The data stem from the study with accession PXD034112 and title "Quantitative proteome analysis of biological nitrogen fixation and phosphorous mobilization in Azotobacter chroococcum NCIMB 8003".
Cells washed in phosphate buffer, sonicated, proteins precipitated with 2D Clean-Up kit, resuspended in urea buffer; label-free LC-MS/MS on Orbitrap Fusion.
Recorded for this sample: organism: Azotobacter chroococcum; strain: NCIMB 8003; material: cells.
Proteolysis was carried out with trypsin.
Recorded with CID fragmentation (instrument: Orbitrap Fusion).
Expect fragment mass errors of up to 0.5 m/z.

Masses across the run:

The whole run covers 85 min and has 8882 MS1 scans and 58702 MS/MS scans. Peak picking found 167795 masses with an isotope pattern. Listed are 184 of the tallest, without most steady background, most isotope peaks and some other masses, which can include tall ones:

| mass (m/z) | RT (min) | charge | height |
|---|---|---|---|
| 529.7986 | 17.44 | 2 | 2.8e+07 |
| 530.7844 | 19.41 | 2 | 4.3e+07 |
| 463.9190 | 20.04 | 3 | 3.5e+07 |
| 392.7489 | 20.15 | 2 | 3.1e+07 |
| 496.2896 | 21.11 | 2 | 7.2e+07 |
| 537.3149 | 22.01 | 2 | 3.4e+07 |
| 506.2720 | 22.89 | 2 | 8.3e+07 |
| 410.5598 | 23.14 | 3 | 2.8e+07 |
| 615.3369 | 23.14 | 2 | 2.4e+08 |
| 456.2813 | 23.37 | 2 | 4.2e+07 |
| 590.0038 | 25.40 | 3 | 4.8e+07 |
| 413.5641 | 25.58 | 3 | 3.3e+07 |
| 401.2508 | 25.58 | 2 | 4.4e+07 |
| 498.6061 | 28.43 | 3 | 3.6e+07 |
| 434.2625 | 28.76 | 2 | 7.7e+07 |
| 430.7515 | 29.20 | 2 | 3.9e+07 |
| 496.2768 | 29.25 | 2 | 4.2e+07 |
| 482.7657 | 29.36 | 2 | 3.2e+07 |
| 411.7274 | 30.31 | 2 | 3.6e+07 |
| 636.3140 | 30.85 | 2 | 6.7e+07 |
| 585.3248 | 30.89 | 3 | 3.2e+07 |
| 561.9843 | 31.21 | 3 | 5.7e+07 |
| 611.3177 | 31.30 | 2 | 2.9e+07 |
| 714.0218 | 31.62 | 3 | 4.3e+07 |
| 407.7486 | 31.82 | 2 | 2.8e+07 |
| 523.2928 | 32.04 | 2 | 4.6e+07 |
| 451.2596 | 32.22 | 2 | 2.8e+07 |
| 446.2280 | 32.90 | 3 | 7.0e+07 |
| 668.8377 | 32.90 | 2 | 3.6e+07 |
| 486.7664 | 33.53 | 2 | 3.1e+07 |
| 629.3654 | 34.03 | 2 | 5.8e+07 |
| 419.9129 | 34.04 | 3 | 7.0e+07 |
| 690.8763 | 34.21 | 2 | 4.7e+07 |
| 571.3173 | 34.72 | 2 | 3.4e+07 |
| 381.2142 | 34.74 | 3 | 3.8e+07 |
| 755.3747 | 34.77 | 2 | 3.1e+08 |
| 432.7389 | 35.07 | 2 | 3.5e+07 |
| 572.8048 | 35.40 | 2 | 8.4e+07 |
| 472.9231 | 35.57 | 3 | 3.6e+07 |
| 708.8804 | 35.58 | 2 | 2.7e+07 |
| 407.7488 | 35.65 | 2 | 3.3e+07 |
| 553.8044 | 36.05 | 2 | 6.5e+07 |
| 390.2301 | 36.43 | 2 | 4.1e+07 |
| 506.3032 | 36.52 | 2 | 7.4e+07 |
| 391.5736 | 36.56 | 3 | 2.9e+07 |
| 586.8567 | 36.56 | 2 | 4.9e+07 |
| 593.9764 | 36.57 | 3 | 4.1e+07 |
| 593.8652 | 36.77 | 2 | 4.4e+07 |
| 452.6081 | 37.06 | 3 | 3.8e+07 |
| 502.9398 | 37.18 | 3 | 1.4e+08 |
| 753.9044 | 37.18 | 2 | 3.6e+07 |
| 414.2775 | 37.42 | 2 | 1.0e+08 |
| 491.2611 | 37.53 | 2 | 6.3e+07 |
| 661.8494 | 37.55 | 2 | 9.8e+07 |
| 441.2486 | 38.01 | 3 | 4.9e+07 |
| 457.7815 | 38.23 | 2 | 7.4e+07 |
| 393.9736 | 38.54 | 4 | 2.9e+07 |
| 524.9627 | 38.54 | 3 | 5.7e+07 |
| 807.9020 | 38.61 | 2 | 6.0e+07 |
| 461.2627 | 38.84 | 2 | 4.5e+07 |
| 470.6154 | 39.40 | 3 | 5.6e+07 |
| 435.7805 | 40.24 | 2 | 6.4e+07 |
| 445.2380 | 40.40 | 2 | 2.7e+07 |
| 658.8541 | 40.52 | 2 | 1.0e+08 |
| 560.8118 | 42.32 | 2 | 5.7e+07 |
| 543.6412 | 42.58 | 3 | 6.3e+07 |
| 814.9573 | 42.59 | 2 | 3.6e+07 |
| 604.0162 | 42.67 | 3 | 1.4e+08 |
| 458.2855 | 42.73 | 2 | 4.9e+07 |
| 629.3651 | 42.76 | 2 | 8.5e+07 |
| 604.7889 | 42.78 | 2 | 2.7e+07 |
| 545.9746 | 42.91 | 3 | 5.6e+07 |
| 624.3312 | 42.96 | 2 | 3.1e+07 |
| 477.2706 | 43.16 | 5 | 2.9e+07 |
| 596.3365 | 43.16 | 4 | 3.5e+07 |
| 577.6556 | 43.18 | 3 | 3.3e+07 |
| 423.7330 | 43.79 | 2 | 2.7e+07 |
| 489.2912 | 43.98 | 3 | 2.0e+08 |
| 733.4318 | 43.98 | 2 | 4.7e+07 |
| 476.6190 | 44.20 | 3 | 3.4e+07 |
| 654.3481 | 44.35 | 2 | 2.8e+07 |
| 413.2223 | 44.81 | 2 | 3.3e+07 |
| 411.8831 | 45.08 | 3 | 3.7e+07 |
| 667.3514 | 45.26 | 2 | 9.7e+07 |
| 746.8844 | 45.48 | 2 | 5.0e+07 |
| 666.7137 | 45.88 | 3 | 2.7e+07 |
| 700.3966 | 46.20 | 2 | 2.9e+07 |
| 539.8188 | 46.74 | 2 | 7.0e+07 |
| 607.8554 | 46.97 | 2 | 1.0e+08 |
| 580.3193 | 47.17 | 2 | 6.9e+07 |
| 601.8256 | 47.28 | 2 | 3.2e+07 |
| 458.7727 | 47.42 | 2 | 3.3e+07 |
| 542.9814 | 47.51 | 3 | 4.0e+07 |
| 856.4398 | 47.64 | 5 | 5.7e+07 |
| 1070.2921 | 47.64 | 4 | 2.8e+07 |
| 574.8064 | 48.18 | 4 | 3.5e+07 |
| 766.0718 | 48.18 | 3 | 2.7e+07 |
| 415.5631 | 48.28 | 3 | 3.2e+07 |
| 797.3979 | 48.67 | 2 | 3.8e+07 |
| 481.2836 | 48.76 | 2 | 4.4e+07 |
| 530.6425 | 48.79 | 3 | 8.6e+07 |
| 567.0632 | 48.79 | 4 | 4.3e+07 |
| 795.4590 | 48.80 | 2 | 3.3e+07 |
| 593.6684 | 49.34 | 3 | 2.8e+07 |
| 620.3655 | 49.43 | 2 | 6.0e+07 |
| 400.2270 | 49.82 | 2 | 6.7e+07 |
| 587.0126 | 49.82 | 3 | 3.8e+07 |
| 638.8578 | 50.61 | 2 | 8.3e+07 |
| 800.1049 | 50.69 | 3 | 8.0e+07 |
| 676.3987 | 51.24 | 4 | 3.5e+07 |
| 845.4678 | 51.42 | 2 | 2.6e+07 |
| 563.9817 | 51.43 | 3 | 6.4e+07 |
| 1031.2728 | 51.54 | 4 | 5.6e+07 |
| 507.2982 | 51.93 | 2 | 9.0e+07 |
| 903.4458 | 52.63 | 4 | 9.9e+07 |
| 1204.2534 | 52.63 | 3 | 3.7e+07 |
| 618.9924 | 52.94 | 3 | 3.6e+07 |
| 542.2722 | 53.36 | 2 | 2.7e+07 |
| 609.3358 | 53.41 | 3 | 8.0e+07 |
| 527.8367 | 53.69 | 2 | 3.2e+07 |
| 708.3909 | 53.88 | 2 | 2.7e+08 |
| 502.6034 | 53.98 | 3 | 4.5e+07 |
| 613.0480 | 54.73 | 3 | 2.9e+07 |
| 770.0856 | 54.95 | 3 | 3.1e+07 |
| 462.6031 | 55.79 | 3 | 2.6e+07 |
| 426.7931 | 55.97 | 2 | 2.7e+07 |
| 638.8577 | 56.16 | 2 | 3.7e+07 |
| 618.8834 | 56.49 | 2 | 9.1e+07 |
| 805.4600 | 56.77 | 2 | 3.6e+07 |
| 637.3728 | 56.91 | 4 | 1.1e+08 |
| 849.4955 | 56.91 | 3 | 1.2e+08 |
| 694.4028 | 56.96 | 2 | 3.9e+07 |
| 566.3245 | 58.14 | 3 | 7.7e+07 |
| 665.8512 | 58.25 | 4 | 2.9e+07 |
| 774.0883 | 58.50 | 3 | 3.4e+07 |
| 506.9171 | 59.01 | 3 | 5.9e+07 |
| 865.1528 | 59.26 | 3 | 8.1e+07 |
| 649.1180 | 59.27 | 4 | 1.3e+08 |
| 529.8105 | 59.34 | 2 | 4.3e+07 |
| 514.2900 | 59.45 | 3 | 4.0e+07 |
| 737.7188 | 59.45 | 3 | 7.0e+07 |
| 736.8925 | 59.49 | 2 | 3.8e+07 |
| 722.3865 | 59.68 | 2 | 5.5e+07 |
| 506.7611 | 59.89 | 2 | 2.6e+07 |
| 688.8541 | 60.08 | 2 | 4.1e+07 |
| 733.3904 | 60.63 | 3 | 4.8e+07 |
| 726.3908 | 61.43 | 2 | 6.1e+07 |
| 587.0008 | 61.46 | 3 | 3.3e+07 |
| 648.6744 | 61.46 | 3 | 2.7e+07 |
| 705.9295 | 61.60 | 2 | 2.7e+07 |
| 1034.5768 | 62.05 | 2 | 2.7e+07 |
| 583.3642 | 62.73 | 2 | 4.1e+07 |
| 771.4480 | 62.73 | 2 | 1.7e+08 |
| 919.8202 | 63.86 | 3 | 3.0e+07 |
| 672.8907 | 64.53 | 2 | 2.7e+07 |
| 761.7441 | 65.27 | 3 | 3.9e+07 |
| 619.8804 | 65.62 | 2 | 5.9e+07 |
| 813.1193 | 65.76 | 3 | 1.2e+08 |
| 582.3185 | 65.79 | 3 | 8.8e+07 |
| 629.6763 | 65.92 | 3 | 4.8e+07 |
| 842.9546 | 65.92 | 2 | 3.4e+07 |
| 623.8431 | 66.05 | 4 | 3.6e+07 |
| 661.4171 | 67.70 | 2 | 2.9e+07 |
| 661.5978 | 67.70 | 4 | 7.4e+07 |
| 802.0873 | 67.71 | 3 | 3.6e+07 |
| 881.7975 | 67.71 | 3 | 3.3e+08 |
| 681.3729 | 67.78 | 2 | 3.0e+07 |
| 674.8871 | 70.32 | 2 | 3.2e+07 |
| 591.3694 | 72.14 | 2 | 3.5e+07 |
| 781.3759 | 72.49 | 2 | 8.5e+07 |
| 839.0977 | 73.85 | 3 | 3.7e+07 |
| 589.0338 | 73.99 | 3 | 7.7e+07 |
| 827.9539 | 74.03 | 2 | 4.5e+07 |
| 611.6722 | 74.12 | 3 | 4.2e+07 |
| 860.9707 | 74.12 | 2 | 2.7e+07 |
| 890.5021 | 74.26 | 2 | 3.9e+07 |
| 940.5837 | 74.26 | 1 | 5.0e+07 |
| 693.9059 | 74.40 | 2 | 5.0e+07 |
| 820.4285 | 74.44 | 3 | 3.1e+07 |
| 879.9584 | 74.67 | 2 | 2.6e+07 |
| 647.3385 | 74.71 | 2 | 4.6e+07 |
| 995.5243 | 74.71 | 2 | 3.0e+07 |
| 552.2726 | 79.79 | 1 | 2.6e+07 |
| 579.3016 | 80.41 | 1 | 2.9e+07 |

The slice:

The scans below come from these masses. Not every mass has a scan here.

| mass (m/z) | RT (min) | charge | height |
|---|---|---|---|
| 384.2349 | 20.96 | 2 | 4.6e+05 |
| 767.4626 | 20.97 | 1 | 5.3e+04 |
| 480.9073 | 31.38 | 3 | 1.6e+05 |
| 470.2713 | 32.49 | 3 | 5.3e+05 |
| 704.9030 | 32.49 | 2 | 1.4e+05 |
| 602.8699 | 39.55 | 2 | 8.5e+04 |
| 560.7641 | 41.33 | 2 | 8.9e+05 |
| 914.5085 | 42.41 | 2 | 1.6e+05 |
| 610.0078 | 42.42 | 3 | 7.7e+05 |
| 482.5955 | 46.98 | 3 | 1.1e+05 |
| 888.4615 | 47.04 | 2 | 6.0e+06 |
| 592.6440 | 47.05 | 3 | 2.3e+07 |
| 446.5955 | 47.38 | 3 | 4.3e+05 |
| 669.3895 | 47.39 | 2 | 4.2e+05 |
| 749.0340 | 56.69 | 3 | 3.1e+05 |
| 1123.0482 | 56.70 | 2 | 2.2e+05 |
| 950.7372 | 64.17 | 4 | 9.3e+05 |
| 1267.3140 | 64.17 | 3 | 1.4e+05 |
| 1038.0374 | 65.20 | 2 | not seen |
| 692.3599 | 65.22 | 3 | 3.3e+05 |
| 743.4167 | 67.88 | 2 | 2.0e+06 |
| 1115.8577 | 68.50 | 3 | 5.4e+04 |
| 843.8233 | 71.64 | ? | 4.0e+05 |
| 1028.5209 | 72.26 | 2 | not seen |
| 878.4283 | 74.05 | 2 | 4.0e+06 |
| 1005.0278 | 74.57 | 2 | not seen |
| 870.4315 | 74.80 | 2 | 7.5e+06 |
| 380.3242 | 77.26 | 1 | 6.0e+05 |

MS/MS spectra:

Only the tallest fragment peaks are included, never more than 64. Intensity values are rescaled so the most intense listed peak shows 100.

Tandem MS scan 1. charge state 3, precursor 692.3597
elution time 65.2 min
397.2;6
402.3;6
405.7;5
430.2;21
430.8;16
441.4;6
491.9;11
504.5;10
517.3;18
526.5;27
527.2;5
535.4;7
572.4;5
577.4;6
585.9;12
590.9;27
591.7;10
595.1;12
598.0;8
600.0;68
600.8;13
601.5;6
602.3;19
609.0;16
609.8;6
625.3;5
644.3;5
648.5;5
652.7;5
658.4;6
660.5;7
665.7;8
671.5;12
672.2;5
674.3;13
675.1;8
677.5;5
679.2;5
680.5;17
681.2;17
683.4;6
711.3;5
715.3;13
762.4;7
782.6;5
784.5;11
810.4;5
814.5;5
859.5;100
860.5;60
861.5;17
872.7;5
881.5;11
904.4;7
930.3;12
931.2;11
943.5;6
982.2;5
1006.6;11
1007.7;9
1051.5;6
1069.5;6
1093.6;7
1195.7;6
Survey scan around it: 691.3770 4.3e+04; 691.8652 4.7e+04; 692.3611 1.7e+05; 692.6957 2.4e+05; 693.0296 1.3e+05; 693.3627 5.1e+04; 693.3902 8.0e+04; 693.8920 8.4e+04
Ion assignments: y4 at 402.3, b7^2 at 405.7, y8^2 at 430.2, b8^2 at 441.4, b9^2 at 491.9, b10^2 at 535.4, y11^2 at 598.0, b11-H2O^2 at 600.0, b11^2 at 609.0, y6 at 648.5, b6 at 711.3, y7 at 762.4, b7 at 810.4, y8 at 859.5, y8 isotope at 860.5, b8 at 881.5, y9 at 1006.6, y9 isotope at 1007.7, b10 at 1069.5, y10 at 1093.6
Sequences that fit:
* IHDC[Carbamidomethyl]ANVATSFPNFVALAK (0.99)

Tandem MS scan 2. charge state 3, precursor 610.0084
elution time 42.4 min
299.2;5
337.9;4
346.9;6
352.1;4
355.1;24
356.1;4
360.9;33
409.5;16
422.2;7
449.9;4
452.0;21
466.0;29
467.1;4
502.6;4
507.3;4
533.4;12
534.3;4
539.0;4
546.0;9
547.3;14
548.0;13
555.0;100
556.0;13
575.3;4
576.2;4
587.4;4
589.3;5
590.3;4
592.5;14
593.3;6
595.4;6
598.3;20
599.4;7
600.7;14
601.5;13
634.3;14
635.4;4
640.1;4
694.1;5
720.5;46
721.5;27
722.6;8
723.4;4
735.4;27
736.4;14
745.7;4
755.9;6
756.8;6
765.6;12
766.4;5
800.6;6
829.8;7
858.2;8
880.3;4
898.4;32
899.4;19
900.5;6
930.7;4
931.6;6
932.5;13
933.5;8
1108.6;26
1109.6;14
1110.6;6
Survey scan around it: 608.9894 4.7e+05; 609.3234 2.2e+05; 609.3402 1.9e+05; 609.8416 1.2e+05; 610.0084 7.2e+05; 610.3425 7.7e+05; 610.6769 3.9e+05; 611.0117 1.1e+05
Ion assignments: b3 at 299.2, b7^2 at 360.9, b8^2 at 409.5, y8^2 at 449.9, b9^2 at 466.0, y5 at 533.4, y5 isotope at 534.3, y10-H2O^2 at 546.0, b10^2 at 547.3, y10^2 at 555.0, b6 at 592.5, b6 isotope at 593.3, b11^2 at 598.3, y6 at 634.3, y6 isotope at 635.4, b7 at 720.5, b7 isotope at 721.5, y7 at 735.4, y7 isotope at 736.4, y14^2 at 765.6, y16^2 at 858.2, y8 at 898.4, y8 isotope at 899.4, b9 at 930.7, y10 at 1108.6, y10 isotope at 1109.6
Sequences that fit:
* LGKPPVQPLYTTADAEK (0.99)

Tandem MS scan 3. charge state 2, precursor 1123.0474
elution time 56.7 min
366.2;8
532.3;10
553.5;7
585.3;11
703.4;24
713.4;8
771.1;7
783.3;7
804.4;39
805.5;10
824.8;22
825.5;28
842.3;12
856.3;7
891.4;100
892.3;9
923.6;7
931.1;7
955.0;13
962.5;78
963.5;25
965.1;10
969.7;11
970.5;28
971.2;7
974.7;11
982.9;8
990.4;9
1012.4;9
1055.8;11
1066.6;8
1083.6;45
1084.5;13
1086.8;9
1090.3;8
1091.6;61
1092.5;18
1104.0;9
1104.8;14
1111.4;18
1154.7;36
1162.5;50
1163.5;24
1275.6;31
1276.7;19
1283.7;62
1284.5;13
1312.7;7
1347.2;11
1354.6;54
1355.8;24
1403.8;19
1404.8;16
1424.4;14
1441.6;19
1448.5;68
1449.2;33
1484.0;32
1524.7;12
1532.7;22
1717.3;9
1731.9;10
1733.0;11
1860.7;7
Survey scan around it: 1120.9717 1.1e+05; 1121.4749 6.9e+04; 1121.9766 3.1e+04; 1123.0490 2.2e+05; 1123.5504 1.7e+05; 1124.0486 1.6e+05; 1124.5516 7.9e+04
Ion assignments: y4 at 532.3, b6 at 585.3, y6 at 703.4, b7 at 713.4, y7 at 804.4, y7 isotope at 805.5, b8 at 842.3, y8 at 891.4, y8 isotope at 892.3, y17^2 at 931.1, y9 at 962.5, y9 isotope at 963.5, b9 at 970.5, b10-NH3 at 1066.6, b10 at 1083.6, b10 isotope at 1084.5, y10 at 1091.6, y10 isotope at 1092.5, b11 at 1154.7, y11 at 1162.5, y11 isotope at 1163.5, y12 at 1275.6, y12 isotope at 1276.7, b12 at 1283.7, b12 isotope at 1284.5, b13 at 1354.6, b13 isotope at 1355.8, y13 at 1403.8, y13 isotope at 1404.8, b14 at 1441.6, b15-H2O at 1524.7, y14 at 1532.7, y16 at 1731.9, y16 isotope at 1733.0
Sequences that fit:
* AAELEAQEQLAEASTGNDLER (0.99)

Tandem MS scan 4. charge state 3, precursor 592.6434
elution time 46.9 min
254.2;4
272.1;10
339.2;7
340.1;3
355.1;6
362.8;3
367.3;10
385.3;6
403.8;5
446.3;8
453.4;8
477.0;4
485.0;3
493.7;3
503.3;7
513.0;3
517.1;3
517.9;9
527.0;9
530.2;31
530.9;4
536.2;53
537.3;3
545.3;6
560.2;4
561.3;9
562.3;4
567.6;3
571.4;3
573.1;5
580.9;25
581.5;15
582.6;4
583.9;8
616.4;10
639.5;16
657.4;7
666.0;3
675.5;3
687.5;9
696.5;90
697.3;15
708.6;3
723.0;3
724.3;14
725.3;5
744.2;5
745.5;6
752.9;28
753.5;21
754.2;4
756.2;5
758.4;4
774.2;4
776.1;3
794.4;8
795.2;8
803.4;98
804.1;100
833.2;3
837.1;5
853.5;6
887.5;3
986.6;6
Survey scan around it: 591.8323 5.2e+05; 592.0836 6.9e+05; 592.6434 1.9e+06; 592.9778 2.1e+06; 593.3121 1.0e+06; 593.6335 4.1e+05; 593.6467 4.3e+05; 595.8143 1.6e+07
Ion assignments: b3-H2O at 254.2, b3 at 272.1, b4-H2O at 367.3, b4 at 385.3, y4 at 446.3, b10-H2O^2 at 517.9, b10^2 at 527.0, y14^3 at 536.2, y9^2 at 545.3, y5 at 561.3, y5 isotope at 562.3, y11^2 at 639.5, b12^2 at 666.0, b7 or y12-H2O^2 at 687.5, y12^2 at 696.5, y6 at 724.3, y6 isotope at 725.3, y13^2 at 752.9, b15^2 or y14-H2O^2 at 794.4, y14^2 at 803.4, y7 at 853.5
Sequences that fit:
* GITINTSHVEYDSAVR[Methyl] (0.80)
* GITINTSHVEYD[Methyl]SAVR (0.05)
The site of the modification is ambiguous.

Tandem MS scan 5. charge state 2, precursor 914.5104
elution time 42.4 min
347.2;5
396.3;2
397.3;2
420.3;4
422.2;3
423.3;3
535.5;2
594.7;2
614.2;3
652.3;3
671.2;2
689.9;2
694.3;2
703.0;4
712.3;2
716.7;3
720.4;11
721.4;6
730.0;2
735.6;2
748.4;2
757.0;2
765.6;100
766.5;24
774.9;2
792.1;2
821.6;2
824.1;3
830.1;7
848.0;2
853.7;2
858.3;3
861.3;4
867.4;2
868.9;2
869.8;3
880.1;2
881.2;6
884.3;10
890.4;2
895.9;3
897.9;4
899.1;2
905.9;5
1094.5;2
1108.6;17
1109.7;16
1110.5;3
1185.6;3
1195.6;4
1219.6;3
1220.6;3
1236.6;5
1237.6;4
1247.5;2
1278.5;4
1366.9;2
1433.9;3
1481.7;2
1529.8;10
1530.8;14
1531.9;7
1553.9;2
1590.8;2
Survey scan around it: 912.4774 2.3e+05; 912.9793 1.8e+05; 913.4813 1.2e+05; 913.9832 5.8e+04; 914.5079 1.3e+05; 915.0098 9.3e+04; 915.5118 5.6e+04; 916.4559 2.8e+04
The same neutral mass as scan 2, in a different charge state and at about the same time. Recurring here: scan 2's b7, y10 and y14^2.
Ion assignments: y3 at 347.2, b4 at 396.3, b7 at 720.4, b7 isotope at 721.4, y14^2 at 765.6, y10 at 1108.6, y11-NH3 at 1219.6, y11-NH3 isotope at 1220.6, y11 at 1236.6, y11 isotope at 1237.6, b14 at 1481.7, y14 at 1529.8
Sequences that fit:
* LGKPPVQPLYTTADAEK (0.99)

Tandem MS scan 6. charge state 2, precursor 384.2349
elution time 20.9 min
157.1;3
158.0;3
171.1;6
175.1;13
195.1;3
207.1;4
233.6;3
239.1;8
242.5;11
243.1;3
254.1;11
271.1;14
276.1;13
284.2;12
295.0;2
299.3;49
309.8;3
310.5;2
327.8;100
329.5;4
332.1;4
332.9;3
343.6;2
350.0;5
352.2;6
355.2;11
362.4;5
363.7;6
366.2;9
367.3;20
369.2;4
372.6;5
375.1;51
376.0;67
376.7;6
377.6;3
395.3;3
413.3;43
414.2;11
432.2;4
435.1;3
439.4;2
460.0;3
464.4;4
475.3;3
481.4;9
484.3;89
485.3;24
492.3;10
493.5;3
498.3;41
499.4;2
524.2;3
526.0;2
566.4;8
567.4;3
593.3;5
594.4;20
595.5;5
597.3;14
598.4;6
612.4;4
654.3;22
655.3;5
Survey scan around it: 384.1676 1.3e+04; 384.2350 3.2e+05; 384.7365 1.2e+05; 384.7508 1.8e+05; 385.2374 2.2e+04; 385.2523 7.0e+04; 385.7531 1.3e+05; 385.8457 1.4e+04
Ion assignments: y1-H2O at 157.1, b2 at 171.1, y1 at 175.1, y2 at 276.1, b3 at 284.2, y5^2 at 299.3, y6^2 at 327.8, b4 at 355.2, precursor-H2O^2 at 375.1, y3-H2O at 395.3, y3 at 413.3, y3 isotope at 414.2, y4 at 484.3, y4 isotope at 485.3, b5 at 492.3, b5 isotope at 493.5, b6 at 593.3, y5 at 597.3, y5 isotope at 598.4, y6 at 654.3, y6 isotope at 655.3
Sequences that fit:
* LGIAHTR (0.99)

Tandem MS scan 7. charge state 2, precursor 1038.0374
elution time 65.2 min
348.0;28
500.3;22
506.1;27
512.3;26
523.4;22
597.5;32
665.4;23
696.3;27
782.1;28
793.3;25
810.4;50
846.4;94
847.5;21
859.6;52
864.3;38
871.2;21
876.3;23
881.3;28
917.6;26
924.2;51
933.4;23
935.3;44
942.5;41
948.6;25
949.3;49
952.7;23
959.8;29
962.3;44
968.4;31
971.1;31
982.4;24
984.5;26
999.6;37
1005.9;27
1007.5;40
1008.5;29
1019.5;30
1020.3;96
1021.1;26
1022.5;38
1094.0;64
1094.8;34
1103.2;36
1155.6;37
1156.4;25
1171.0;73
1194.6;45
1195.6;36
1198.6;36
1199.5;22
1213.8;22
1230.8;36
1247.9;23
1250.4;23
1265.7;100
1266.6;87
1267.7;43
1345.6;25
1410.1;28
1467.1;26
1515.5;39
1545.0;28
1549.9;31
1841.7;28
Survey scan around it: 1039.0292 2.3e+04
The same neutral mass as scan 1, at another charge and at about the same time. The peaks in common include scan 1's b7, b8 and y8.
Ion assignments: b7-NH3 at 793.3, b7 at 810.4, y8 at 859.6, b8 at 881.3, b9 at 982.4, y11 at 1194.6, y11 isotope at 1195.6, b11-H2O at 1198.6, y12 at 1265.7, y12 isotope at 1266.6, y15 at 1549.9
Sequences that fit:
* IHDC[Carbamidomethyl]ANVATSFPNFVALAK (0.90)

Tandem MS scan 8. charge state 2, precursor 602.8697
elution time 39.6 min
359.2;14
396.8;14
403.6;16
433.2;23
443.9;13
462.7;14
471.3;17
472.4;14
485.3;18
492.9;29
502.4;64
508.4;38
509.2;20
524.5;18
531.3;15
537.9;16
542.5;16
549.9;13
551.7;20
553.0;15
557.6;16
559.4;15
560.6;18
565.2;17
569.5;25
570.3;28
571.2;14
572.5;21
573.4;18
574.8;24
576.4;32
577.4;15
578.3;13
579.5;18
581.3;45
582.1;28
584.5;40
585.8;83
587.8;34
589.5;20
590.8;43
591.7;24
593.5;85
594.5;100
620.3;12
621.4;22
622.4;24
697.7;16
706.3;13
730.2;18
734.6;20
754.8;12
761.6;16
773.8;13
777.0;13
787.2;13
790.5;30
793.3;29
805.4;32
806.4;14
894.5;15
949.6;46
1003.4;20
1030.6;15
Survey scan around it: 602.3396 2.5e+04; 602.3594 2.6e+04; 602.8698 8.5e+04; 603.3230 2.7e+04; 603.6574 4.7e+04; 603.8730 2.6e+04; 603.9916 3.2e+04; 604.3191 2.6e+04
Ion assignments: y3-H2O at 433.2, b4 at 471.3, y4 at 508.4, b5 at 584.5, precursor-H2O^2 at 593.5, y5 at 621.4, b6 at 697.7, y6 at 734.6, y8 at 949.6, b9 at 1030.6
Sequences that fit:
* VRSQIIGYIR (0.99)

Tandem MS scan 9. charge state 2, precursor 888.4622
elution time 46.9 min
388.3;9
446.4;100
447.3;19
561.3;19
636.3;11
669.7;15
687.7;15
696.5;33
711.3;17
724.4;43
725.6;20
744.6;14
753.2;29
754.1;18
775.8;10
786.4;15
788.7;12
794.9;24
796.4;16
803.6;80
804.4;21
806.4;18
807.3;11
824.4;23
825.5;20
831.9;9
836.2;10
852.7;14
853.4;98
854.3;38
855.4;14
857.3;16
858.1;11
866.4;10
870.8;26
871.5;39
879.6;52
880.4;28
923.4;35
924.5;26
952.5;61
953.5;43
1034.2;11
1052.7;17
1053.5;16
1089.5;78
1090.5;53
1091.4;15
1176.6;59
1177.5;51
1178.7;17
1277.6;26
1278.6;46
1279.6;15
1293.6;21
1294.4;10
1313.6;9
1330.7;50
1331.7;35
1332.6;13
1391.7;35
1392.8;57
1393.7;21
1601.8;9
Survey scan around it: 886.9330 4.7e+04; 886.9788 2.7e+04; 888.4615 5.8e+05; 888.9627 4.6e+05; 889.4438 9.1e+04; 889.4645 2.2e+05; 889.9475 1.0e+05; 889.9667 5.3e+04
Ion assignments: y4 at 446.4, y4 isotope at 447.3, y5 at 561.3, y12^2 at 696.5, y6 at 724.4, y6 isotope at 725.6, y13^2 at 753.2, y14^2 at 803.6, b8-H2O at 806.4, b8-H2O isotope at 807.3, b8 at 824.4, y7 at 853.4, y7 isotope at 854.3, precursor-H2O^2 at 879.6, b9 at 923.4, b9 isotope at 924.5, y8 at 952.5, y8 isotope at 953.5, b10 at 1052.7, y9 at 1089.5, y9 isotope at 1090.5, y10 at 1176.6, y10 isotope at 1177.5, y11 at 1277.6, b12-NH3 at 1313.6, b12 at 1330.7, b12 isotope at 1331.7, y12 at 1391.7
Sequences that fit:
* GITINTSHVEYDSAVR[Methyl] (0.65)
* GITINTSHVEYD[Methyl]SAVR (0.05)
The site of the modification is ambiguous.

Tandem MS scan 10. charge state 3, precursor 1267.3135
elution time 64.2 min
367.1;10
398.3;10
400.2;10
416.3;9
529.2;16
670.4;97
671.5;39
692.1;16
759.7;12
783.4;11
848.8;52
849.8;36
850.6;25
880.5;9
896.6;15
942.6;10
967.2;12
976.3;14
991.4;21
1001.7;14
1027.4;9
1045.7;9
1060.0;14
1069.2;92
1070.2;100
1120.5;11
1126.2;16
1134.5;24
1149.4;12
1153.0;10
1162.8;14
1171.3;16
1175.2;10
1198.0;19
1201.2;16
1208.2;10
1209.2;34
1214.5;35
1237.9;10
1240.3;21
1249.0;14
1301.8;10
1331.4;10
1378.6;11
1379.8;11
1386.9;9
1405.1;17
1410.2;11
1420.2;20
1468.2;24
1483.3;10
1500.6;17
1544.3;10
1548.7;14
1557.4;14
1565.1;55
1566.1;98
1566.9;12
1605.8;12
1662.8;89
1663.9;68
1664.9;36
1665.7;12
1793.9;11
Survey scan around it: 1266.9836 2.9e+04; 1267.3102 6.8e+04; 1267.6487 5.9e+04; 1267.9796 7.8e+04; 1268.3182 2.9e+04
Ion assignments: b6 at 670.4, b6 isotope at 671.5, b16^2 at 848.8, y19-H2O^2 at 880.5, b20-H2O^2 at 1060.0, b20^2 at 1069.2, b21^2 at 1126.2, y35^3 at 1153.0, b37^3 at 1209.2, y15 at 1378.6, y15 isotope at 1379.8, y17 at 1548.7, y32^2 at 1565.1, y18 at 1662.8, y18 isotope at 1663.9, y36^2 at 1793.9
Sequences that fit:
* GREVLDSRGNPTVEADVILDNGIIGSAC[Carbamidomethyl]APSGASTGSR selected as M+1 (0.45)
* GREVLDSRGNPTVEADVLLDNGIIGSAC[Carbamidomethyl]APSGASTGSR selected as M+1 (0.15)
The sequence fits with Ile and with Leu.

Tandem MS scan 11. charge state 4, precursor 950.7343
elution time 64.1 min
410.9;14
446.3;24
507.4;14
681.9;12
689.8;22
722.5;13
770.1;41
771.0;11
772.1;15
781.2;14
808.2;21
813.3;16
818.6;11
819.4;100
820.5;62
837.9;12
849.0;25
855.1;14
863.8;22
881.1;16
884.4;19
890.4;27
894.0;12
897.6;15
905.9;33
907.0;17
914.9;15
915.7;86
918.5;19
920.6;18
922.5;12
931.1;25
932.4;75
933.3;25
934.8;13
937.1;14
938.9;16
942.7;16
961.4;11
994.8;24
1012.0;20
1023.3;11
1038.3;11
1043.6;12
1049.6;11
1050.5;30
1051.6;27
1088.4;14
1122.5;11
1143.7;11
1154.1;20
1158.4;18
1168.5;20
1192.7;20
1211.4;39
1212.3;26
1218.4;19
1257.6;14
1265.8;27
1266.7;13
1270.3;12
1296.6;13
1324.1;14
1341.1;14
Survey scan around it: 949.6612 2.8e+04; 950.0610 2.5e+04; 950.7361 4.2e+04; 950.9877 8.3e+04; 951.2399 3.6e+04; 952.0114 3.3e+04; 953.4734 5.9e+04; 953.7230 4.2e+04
Ion assignments: y5 at 507.4, y8 at 722.5, b22^3 at 770.1, y9 at 819.4, y9 isotope at 820.5, b16^2 at 849.0, y10 at 890.4, y11 at 1050.5, b23^2 at 1211.4, y14 or b12-NH3 at 1265.8, b25^2 at 1296.6
Sequences that fit:
* GREVLDSRGNPTVEADVILDNGIIGSAC[Carbamidomethyl]APSGASTGSR selected as M+1 (0.35)
* GREVLDSRGNPTVEADVILDN[Deamidated]GIIGSAC[Carbamidomethyl]APSGASTGSR (0.35)
* GREVLDSRGNPTVEADVLLDNGIIGSAC[Carbamidomethyl]APSGASTGSR selected as M+1 (0.10)
* GREVLDSRGN[Deamidated]PTVEADVILDNGIIGSAC[Carbamidomethyl]APSGASTGSR (0.10)

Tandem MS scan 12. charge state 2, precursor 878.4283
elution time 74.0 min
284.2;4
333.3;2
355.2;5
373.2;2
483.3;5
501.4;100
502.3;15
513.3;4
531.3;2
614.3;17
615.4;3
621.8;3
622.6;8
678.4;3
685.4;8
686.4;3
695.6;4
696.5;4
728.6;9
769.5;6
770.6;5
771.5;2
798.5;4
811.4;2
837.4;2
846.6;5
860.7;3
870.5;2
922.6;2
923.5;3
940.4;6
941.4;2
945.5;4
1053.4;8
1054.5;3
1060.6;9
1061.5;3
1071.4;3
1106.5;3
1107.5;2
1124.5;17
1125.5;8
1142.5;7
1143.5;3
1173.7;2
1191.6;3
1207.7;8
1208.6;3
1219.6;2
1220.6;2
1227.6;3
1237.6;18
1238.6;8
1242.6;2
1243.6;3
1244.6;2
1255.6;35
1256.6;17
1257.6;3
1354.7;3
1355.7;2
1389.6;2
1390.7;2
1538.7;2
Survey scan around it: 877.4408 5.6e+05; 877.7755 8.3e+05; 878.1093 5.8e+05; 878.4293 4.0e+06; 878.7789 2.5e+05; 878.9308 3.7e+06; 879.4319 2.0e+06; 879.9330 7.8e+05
Ion assignments: y3 at 333.3, y5-H2O at 483.3, y5 at 501.4, y5 isotope at 502.3, b6-H2O at 531.3, y6 at 614.3, y6 isotope at 615.4, b7-H2O at 678.4, y7 at 685.4, y7 isotope at 686.4, y8 at 798.5, b8 at 811.4, b9-H2O at 940.4, y9 at 945.5, b10-H2O at 1053.4, y10 at 1060.6, y10 isotope at 1061.5, b10 at 1071.4, b11-H2O at 1124.5, b11-H2O isotope at 1125.5, b11 at 1142.5, b11 isotope at 1143.5, y11 at 1207.7, y11 isotope at 1208.6, a12 at 1227.6, b12-H2O at 1237.6, b12-H2O isotope at 1238.6, b12 at 1255.6, b12 isotope at 1256.6, y12 at 1354.7, y12 isotope at 1355.7, b15 at 1538.7
Sequences that fit:
* EGAGSFFDM[Oxidation]LAIPADAK (0.99)

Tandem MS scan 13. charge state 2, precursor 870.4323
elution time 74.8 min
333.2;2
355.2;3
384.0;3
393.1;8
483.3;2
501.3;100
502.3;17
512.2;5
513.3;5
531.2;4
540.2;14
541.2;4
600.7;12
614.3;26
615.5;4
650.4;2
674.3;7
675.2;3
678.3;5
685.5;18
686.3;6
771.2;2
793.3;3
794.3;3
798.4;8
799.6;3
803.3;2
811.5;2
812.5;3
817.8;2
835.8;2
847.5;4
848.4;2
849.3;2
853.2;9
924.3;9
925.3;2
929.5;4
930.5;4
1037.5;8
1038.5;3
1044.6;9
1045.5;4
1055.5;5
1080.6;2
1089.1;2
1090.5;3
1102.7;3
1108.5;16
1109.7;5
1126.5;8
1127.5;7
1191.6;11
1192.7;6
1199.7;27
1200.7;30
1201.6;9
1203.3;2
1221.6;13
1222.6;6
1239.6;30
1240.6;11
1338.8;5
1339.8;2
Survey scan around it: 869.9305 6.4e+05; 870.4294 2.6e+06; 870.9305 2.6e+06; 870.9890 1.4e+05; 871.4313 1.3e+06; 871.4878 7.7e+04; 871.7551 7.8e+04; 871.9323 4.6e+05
Compared with scan 12, this peptide measures about 15.99 Da lighter. Recurring here: that scan's b8, y3, y5, y6, y7 and y8. Shifted by that mass: scan 12's b10 to 1055.5, b11 to 1126.5, b12 to 1239.6, y9 to 929.5, y10 to 1044.6.
Ion assignments: y3 at 333.2, y5-H2O at 483.3, y5 at 501.3, y5 isotope at 502.3, b6-H2O at 531.2, y6 at 614.3, y6 isotope at 615.5, b7-H2O at 678.3, y7 at 685.5, y7 isotope at 686.3, b8-H2O at 793.3, y8 at 798.4, b8 at 811.5, b9-H2O at 924.3, b9-H2O isotope at 925.3, y9 at 929.5, b10-H2O at 1037.5, b10-H2O isotope at 1038.5, y10 at 1044.6, y10 isotope at 1045.5, b10 at 1055.5, b11-H2O at 1108.5, b11-H2O isotope at 1109.7, b11 at 1126.5, b11 isotope at 1127.5, y11 at 1191.6, y11 isotope at 1192.7, b12-H2O at 1221.6, b12-H2O isotope at 1222.6, b12 at 1239.6, b12 isotope at 1240.6, y12 at 1338.8, y12 isotope at 1339.8
Sequences that fit:
* EGAGSFFDMLAIPADAK (0.99)

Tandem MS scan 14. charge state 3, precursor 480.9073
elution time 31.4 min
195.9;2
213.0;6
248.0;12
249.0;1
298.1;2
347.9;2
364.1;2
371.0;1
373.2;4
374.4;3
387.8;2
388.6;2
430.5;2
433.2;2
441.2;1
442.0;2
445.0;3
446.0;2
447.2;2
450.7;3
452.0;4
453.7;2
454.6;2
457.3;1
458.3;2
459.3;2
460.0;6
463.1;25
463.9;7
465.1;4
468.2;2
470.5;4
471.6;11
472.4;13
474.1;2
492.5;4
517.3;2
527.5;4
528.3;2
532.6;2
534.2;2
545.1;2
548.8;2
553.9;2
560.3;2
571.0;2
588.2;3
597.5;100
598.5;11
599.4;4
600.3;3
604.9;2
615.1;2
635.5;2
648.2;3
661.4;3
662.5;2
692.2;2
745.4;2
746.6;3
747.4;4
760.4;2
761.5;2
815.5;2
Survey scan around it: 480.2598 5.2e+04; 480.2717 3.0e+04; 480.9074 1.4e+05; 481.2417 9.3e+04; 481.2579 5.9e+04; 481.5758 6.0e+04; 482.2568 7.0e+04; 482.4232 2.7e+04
Ion assignments: b2 at 248.0, y3 at 364.1, b4 at 458.3, y10^2 at 597.5, y5 at 648.2, y6 at 747.4
Sequences that fit:
* SC[Carbamidomethyl]PIHVVFHGC[Carbamidomethyl]K (0.99)

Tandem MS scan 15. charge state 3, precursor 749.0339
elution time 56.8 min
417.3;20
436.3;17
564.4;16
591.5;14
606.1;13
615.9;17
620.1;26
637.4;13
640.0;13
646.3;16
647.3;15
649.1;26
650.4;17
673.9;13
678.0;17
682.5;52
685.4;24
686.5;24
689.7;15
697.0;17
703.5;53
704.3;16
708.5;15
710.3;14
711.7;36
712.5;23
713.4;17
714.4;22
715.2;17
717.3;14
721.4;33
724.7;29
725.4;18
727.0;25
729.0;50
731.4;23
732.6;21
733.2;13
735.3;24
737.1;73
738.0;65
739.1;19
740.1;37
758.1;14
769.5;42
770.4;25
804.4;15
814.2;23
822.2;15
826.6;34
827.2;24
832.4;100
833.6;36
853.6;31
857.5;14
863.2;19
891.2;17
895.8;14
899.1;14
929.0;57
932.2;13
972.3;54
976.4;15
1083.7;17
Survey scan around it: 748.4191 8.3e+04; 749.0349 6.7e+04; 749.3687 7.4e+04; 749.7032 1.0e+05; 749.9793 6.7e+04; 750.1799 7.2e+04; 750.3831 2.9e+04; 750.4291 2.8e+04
Same neutral mass as scan 3, at another charge and at about the same time. Shared peaks include that scan's b10, y6, y7 and y8.
Ion assignments: y3 at 417.3, y5 at 646.3, b13^2 at 678.0, y6 at 703.5, b14^2 at 721.4, y7 at 804.4, b17^2 or y16-H2O^2 at 857.5, y8 at 891.2, b10 at 1083.7
Sequences that fit:
* AAELEAQEQLAEASTGNDLER (0.90)

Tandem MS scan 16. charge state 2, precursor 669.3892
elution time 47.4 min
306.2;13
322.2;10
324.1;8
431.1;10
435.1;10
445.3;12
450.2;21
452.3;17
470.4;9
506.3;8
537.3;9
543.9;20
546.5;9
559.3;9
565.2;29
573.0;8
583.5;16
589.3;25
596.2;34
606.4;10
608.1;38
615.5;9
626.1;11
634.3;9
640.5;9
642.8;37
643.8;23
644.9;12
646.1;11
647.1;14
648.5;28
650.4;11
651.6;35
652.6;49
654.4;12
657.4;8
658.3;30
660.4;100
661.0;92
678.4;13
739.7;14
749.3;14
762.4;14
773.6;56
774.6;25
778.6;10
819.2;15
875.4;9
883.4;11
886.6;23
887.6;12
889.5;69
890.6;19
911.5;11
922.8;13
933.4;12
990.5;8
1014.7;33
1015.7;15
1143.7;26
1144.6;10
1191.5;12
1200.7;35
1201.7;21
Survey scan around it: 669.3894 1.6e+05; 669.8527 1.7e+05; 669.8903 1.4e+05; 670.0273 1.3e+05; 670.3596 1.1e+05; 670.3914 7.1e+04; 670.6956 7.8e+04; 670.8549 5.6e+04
Ion assignments: b3-H2O at 306.2, b3 at 324.1, b4 at 452.3, a5 at 537.3, b5 at 565.2, y5 at 589.3, a6 at 650.4, b6 at 678.4, y7 at 773.6, y7 isotope at 774.6, y8 at 886.6, y8 isotope at 887.6, y9 at 1014.7, y9 isotope at 1015.7, y10 at 1143.7, y10 isotope at 1144.6, y11 at 1200.7, y11 isotope at 1201.7
Sequences that fit:
* HGEQILASTLIR (0.99)

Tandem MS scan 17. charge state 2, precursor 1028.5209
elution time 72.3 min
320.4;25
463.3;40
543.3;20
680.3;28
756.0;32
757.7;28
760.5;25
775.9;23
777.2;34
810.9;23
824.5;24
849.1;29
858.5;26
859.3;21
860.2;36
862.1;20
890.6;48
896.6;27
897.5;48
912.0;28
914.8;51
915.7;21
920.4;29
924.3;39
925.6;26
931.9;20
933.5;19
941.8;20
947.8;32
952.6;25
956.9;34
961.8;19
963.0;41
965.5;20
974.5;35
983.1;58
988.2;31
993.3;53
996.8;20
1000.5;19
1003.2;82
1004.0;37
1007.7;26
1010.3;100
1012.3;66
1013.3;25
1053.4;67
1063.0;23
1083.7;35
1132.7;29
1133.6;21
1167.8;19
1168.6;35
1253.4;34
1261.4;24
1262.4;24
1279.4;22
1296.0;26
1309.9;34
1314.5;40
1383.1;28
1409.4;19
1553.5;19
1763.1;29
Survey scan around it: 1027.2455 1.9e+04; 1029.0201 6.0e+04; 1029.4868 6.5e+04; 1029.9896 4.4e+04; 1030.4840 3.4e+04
Ion assignments: b4 at 463.3, b8 at 777.2, b9 at 890.6, y8 at 924.3, y18^2 at 993.3, y9 at 1053.4, y11 at 1279.4
Sequences that fit:
* AYLDAGADILETNTFNATR (0.90)

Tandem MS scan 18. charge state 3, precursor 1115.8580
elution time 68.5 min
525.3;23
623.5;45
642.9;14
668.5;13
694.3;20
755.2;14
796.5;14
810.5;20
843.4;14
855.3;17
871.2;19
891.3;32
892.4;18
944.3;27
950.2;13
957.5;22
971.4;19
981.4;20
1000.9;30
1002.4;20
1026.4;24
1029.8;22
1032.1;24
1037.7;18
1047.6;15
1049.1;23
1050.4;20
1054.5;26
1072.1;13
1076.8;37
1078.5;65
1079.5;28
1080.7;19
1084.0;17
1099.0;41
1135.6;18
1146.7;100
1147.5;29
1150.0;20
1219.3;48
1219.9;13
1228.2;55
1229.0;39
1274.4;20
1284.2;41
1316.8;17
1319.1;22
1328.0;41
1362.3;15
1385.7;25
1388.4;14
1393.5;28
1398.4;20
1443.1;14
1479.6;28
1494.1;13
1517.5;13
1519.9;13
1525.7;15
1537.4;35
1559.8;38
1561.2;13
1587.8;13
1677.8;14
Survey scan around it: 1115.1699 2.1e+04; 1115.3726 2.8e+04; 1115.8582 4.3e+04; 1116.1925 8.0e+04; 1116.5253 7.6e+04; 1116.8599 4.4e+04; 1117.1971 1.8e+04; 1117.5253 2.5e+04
Ion assignments: nothing assigned
Sequences that fit: unassigned

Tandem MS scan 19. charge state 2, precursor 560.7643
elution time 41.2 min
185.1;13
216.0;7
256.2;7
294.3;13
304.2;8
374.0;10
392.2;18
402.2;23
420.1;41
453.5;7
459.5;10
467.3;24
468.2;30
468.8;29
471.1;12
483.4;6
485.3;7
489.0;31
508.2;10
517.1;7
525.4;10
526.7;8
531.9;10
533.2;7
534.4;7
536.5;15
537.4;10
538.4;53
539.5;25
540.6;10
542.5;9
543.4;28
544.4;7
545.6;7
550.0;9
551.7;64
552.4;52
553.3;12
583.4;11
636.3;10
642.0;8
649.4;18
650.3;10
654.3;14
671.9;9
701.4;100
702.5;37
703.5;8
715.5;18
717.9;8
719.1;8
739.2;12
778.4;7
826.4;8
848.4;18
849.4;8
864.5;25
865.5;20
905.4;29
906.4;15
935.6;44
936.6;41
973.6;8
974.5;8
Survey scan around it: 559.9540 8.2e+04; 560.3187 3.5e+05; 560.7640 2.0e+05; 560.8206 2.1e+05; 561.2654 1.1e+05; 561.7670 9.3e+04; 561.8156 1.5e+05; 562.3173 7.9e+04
Ion assignments: b3 at 216.0, b4-NH3 at 256.2, y2 at 304.2, a5 at 392.2, b5-H2O at 402.2, b5 at 420.1, y7^2 at 453.5, y3 at 467.3, y8^2 at 489.0, y4 at 538.4, y4 isotope at 539.5, precursor-H2O^2 at 551.7, b6 at 583.4, b7-H2O at 636.3, b7 at 654.3, y5 at 701.4, y5 isotope at 702.5, y6 at 848.4, y6 isotope at 849.4, y7 at 905.4, y7 isotope at 906.4
Sequences that fit:
* SGAGFYAYER (0.99)

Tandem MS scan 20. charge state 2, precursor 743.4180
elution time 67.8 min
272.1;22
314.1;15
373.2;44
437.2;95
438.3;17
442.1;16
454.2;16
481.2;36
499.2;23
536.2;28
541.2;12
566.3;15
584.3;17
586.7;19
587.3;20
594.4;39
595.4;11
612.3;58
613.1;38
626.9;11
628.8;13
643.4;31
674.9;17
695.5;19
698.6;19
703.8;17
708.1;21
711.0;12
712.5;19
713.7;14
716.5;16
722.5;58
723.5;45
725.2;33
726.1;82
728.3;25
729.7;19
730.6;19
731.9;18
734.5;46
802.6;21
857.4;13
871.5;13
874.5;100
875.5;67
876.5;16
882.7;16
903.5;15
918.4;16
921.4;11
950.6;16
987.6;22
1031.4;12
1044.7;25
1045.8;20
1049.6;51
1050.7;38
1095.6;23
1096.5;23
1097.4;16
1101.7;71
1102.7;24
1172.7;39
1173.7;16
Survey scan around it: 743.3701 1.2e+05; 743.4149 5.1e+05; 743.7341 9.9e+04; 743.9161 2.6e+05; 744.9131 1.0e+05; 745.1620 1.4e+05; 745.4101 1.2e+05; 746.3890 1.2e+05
Ion assignments: y2-H2O at 272.1, b3 at 314.1, y3 at 437.2, y3 isotope at 438.3, b5 at 442.1, b6-H2O at 481.2, b6 at 499.2, y4 at 536.2, a7 at 584.3, b7 at 612.3, y12^2 at 643.4, precursor-H2O^2 at 734.5, y7-NH3 at 857.4, y7 at 874.5, y7 isotope at 875.5, b10 at 950.6, y8 at 987.6, y9 at 1044.7, y9 isotope at 1045.8, b11 at 1049.6, b11 isotope at 1050.7, y10 at 1101.7, y10 isotope at 1102.7, y11 at 1172.7, y11 isotope at 1173.7
Sequences that fit:
* EALAGGIQPLVFDR (0.99)

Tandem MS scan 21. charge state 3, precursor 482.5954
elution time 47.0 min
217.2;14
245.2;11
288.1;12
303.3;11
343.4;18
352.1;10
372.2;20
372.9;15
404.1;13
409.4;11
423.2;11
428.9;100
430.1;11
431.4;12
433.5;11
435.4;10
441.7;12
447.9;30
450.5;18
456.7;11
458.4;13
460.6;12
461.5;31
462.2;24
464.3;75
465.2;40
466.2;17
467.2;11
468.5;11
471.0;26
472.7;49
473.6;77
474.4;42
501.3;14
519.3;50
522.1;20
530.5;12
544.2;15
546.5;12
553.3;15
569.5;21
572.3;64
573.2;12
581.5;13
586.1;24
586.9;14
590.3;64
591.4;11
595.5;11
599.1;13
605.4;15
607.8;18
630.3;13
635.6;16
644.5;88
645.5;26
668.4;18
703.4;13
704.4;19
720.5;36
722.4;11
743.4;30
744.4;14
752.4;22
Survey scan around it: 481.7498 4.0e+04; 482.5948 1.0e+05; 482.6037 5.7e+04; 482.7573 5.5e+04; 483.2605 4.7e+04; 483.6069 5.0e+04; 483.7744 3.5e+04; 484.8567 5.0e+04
Ion assignments: y3 at 303.3, y7^2 at 352.1, b7^2 at 372.2, y4 at 404.1, b8^2 at 428.9, y9^2 at 458.4, b9^2 at 464.3, y5 at 519.3, b10^2 at 522.1, b11^2 at 572.3, y11^2 at 581.5, y6 at 590.3, y6 isotope at 591.4, b12^2 at 607.8, b6 at 630.3, y7 at 703.4, b7 at 743.4, b7 isotope at 744.4
Sequences that fit:
* ARGMDVLIADTAGR (0.99)

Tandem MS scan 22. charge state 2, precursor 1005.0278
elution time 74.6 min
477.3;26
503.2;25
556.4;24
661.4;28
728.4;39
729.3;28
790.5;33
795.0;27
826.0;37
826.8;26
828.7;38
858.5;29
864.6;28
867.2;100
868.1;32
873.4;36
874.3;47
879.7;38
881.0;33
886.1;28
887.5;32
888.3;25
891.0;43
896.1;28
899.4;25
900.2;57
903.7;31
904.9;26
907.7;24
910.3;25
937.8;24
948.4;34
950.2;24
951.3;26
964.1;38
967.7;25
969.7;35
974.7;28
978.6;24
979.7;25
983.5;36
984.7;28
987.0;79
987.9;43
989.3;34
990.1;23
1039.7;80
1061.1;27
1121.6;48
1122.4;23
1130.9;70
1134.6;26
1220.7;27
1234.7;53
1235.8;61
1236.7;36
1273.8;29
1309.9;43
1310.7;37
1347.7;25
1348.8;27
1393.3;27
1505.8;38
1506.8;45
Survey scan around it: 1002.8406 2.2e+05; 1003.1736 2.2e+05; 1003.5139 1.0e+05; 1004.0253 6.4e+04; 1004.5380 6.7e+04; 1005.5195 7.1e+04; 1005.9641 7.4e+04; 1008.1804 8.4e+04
Ion assignments: y4 at 477.3, y6 at 661.4, y7 at 790.5, b8-H2O at 858.5, y16^2 at 874.3, y8 at 903.7, y11 at 1234.7, y12 at 1347.7, b12 at 1348.8, y14 at 1505.8
Sequences that fit:
* FN[Deamidated]QIGTLTETLEAIQMAK (0.30)
* FNQ[Deamidated]IGTLTETLEAIQMAK (0.25)
* FNQIGTLTETLEAIQ[Deamidated]MAK (0.05)
The site of the modification is ambiguous.

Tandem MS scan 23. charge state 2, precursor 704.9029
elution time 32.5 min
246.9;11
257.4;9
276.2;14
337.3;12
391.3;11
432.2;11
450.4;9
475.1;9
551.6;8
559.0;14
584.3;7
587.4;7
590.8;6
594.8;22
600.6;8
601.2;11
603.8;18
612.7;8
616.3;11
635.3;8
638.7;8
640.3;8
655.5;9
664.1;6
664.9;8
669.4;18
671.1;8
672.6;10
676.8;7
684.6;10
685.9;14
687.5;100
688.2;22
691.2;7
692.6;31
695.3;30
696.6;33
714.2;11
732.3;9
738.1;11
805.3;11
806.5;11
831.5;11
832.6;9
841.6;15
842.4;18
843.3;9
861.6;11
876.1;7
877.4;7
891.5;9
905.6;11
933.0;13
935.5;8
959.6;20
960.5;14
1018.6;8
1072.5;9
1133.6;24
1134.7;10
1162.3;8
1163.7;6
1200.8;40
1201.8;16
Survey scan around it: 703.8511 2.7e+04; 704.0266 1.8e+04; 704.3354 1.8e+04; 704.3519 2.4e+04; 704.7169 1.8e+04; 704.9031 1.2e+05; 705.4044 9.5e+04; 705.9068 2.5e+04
Ion assignments: y2 at 276.2, b4 at 337.3, y3 at 391.3, b5-H2O at 432.2, b5 at 450.4, y11^2 at 601.2, y12^2 at 669.4, y6 at 732.3, b8 at 806.5, y7 at 831.5, b9 at 905.6, y8 at 959.6, y8 isotope at 960.5, b10 at 1018.6, y9 at 1072.5, b11 at 1133.6, b11 isotope at 1134.7, y11 at 1200.8, y11 isotope at 1201.8
Sequences that fit:
* AHGALKVEVLDEK (0.99)

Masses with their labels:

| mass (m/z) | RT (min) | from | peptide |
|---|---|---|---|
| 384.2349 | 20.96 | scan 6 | LGIAHTR |
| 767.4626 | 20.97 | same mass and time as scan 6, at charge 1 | LGIAHTR |
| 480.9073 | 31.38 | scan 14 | SC[Carbamidomethyl]PIHVVFHGC[Carbamidomethyl]K |
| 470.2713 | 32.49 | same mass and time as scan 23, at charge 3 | AHGALKVEVLDEK |
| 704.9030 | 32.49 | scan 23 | AHGALKVEVLDEK |
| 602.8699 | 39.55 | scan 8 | VRSQIIGYIR |
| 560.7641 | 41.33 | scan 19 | SGAGFYAYER |
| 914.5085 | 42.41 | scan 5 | LGKPPVQPLYTTADAEK |
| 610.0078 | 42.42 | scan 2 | LGKPPVQPLYTTADAEK |
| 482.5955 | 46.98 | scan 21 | ARGMDVLIADTAGR |
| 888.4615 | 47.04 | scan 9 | GITINTSHVEYDSAVR[Methyl] (uncertain) |
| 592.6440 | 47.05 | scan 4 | GITINTSHVEYDSAVR[Methyl] (site uncertain) |
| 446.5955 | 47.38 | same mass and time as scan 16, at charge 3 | HGEQILASTLIR |
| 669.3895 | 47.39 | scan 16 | HGEQILASTLIR |
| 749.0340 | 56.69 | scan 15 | AAELEAQEQLAEASTGNDLER |
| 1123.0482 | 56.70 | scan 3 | AAELEAQEQLAEASTGNDLER |
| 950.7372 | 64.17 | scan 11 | GREVLDSRGNPTVEADVILDNGIIGSAC[Carbamidomethyl]APSGASTGSR selected as M+1 (I or L uncertain) |
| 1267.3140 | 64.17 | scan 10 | GREVLDSRGNPTVEADVILDNGIIGSAC[Carbamidomethyl]APSGASTGSR selected as M+1 (only a guess) |
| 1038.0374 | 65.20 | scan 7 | IHDC[Carbamidomethyl]ANVATSFPNFVALAK |
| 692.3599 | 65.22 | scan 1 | IHDC[Carbamidomethyl]ANVATSFPNFVALAK |
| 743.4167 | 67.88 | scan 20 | EALAGGIQPLVFDR |
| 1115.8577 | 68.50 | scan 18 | unknown |
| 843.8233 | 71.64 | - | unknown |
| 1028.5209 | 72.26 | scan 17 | AYLDAGADILETNTFNATR |
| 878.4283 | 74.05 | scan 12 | EGAGSFFDM[Oxidation]LAIPADAK |
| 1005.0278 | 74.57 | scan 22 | FN[Deamidated]QIGTLTETLEAIQMAK (only a guess) |
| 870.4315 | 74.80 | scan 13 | EGAGSFFDMLAIPADAK |
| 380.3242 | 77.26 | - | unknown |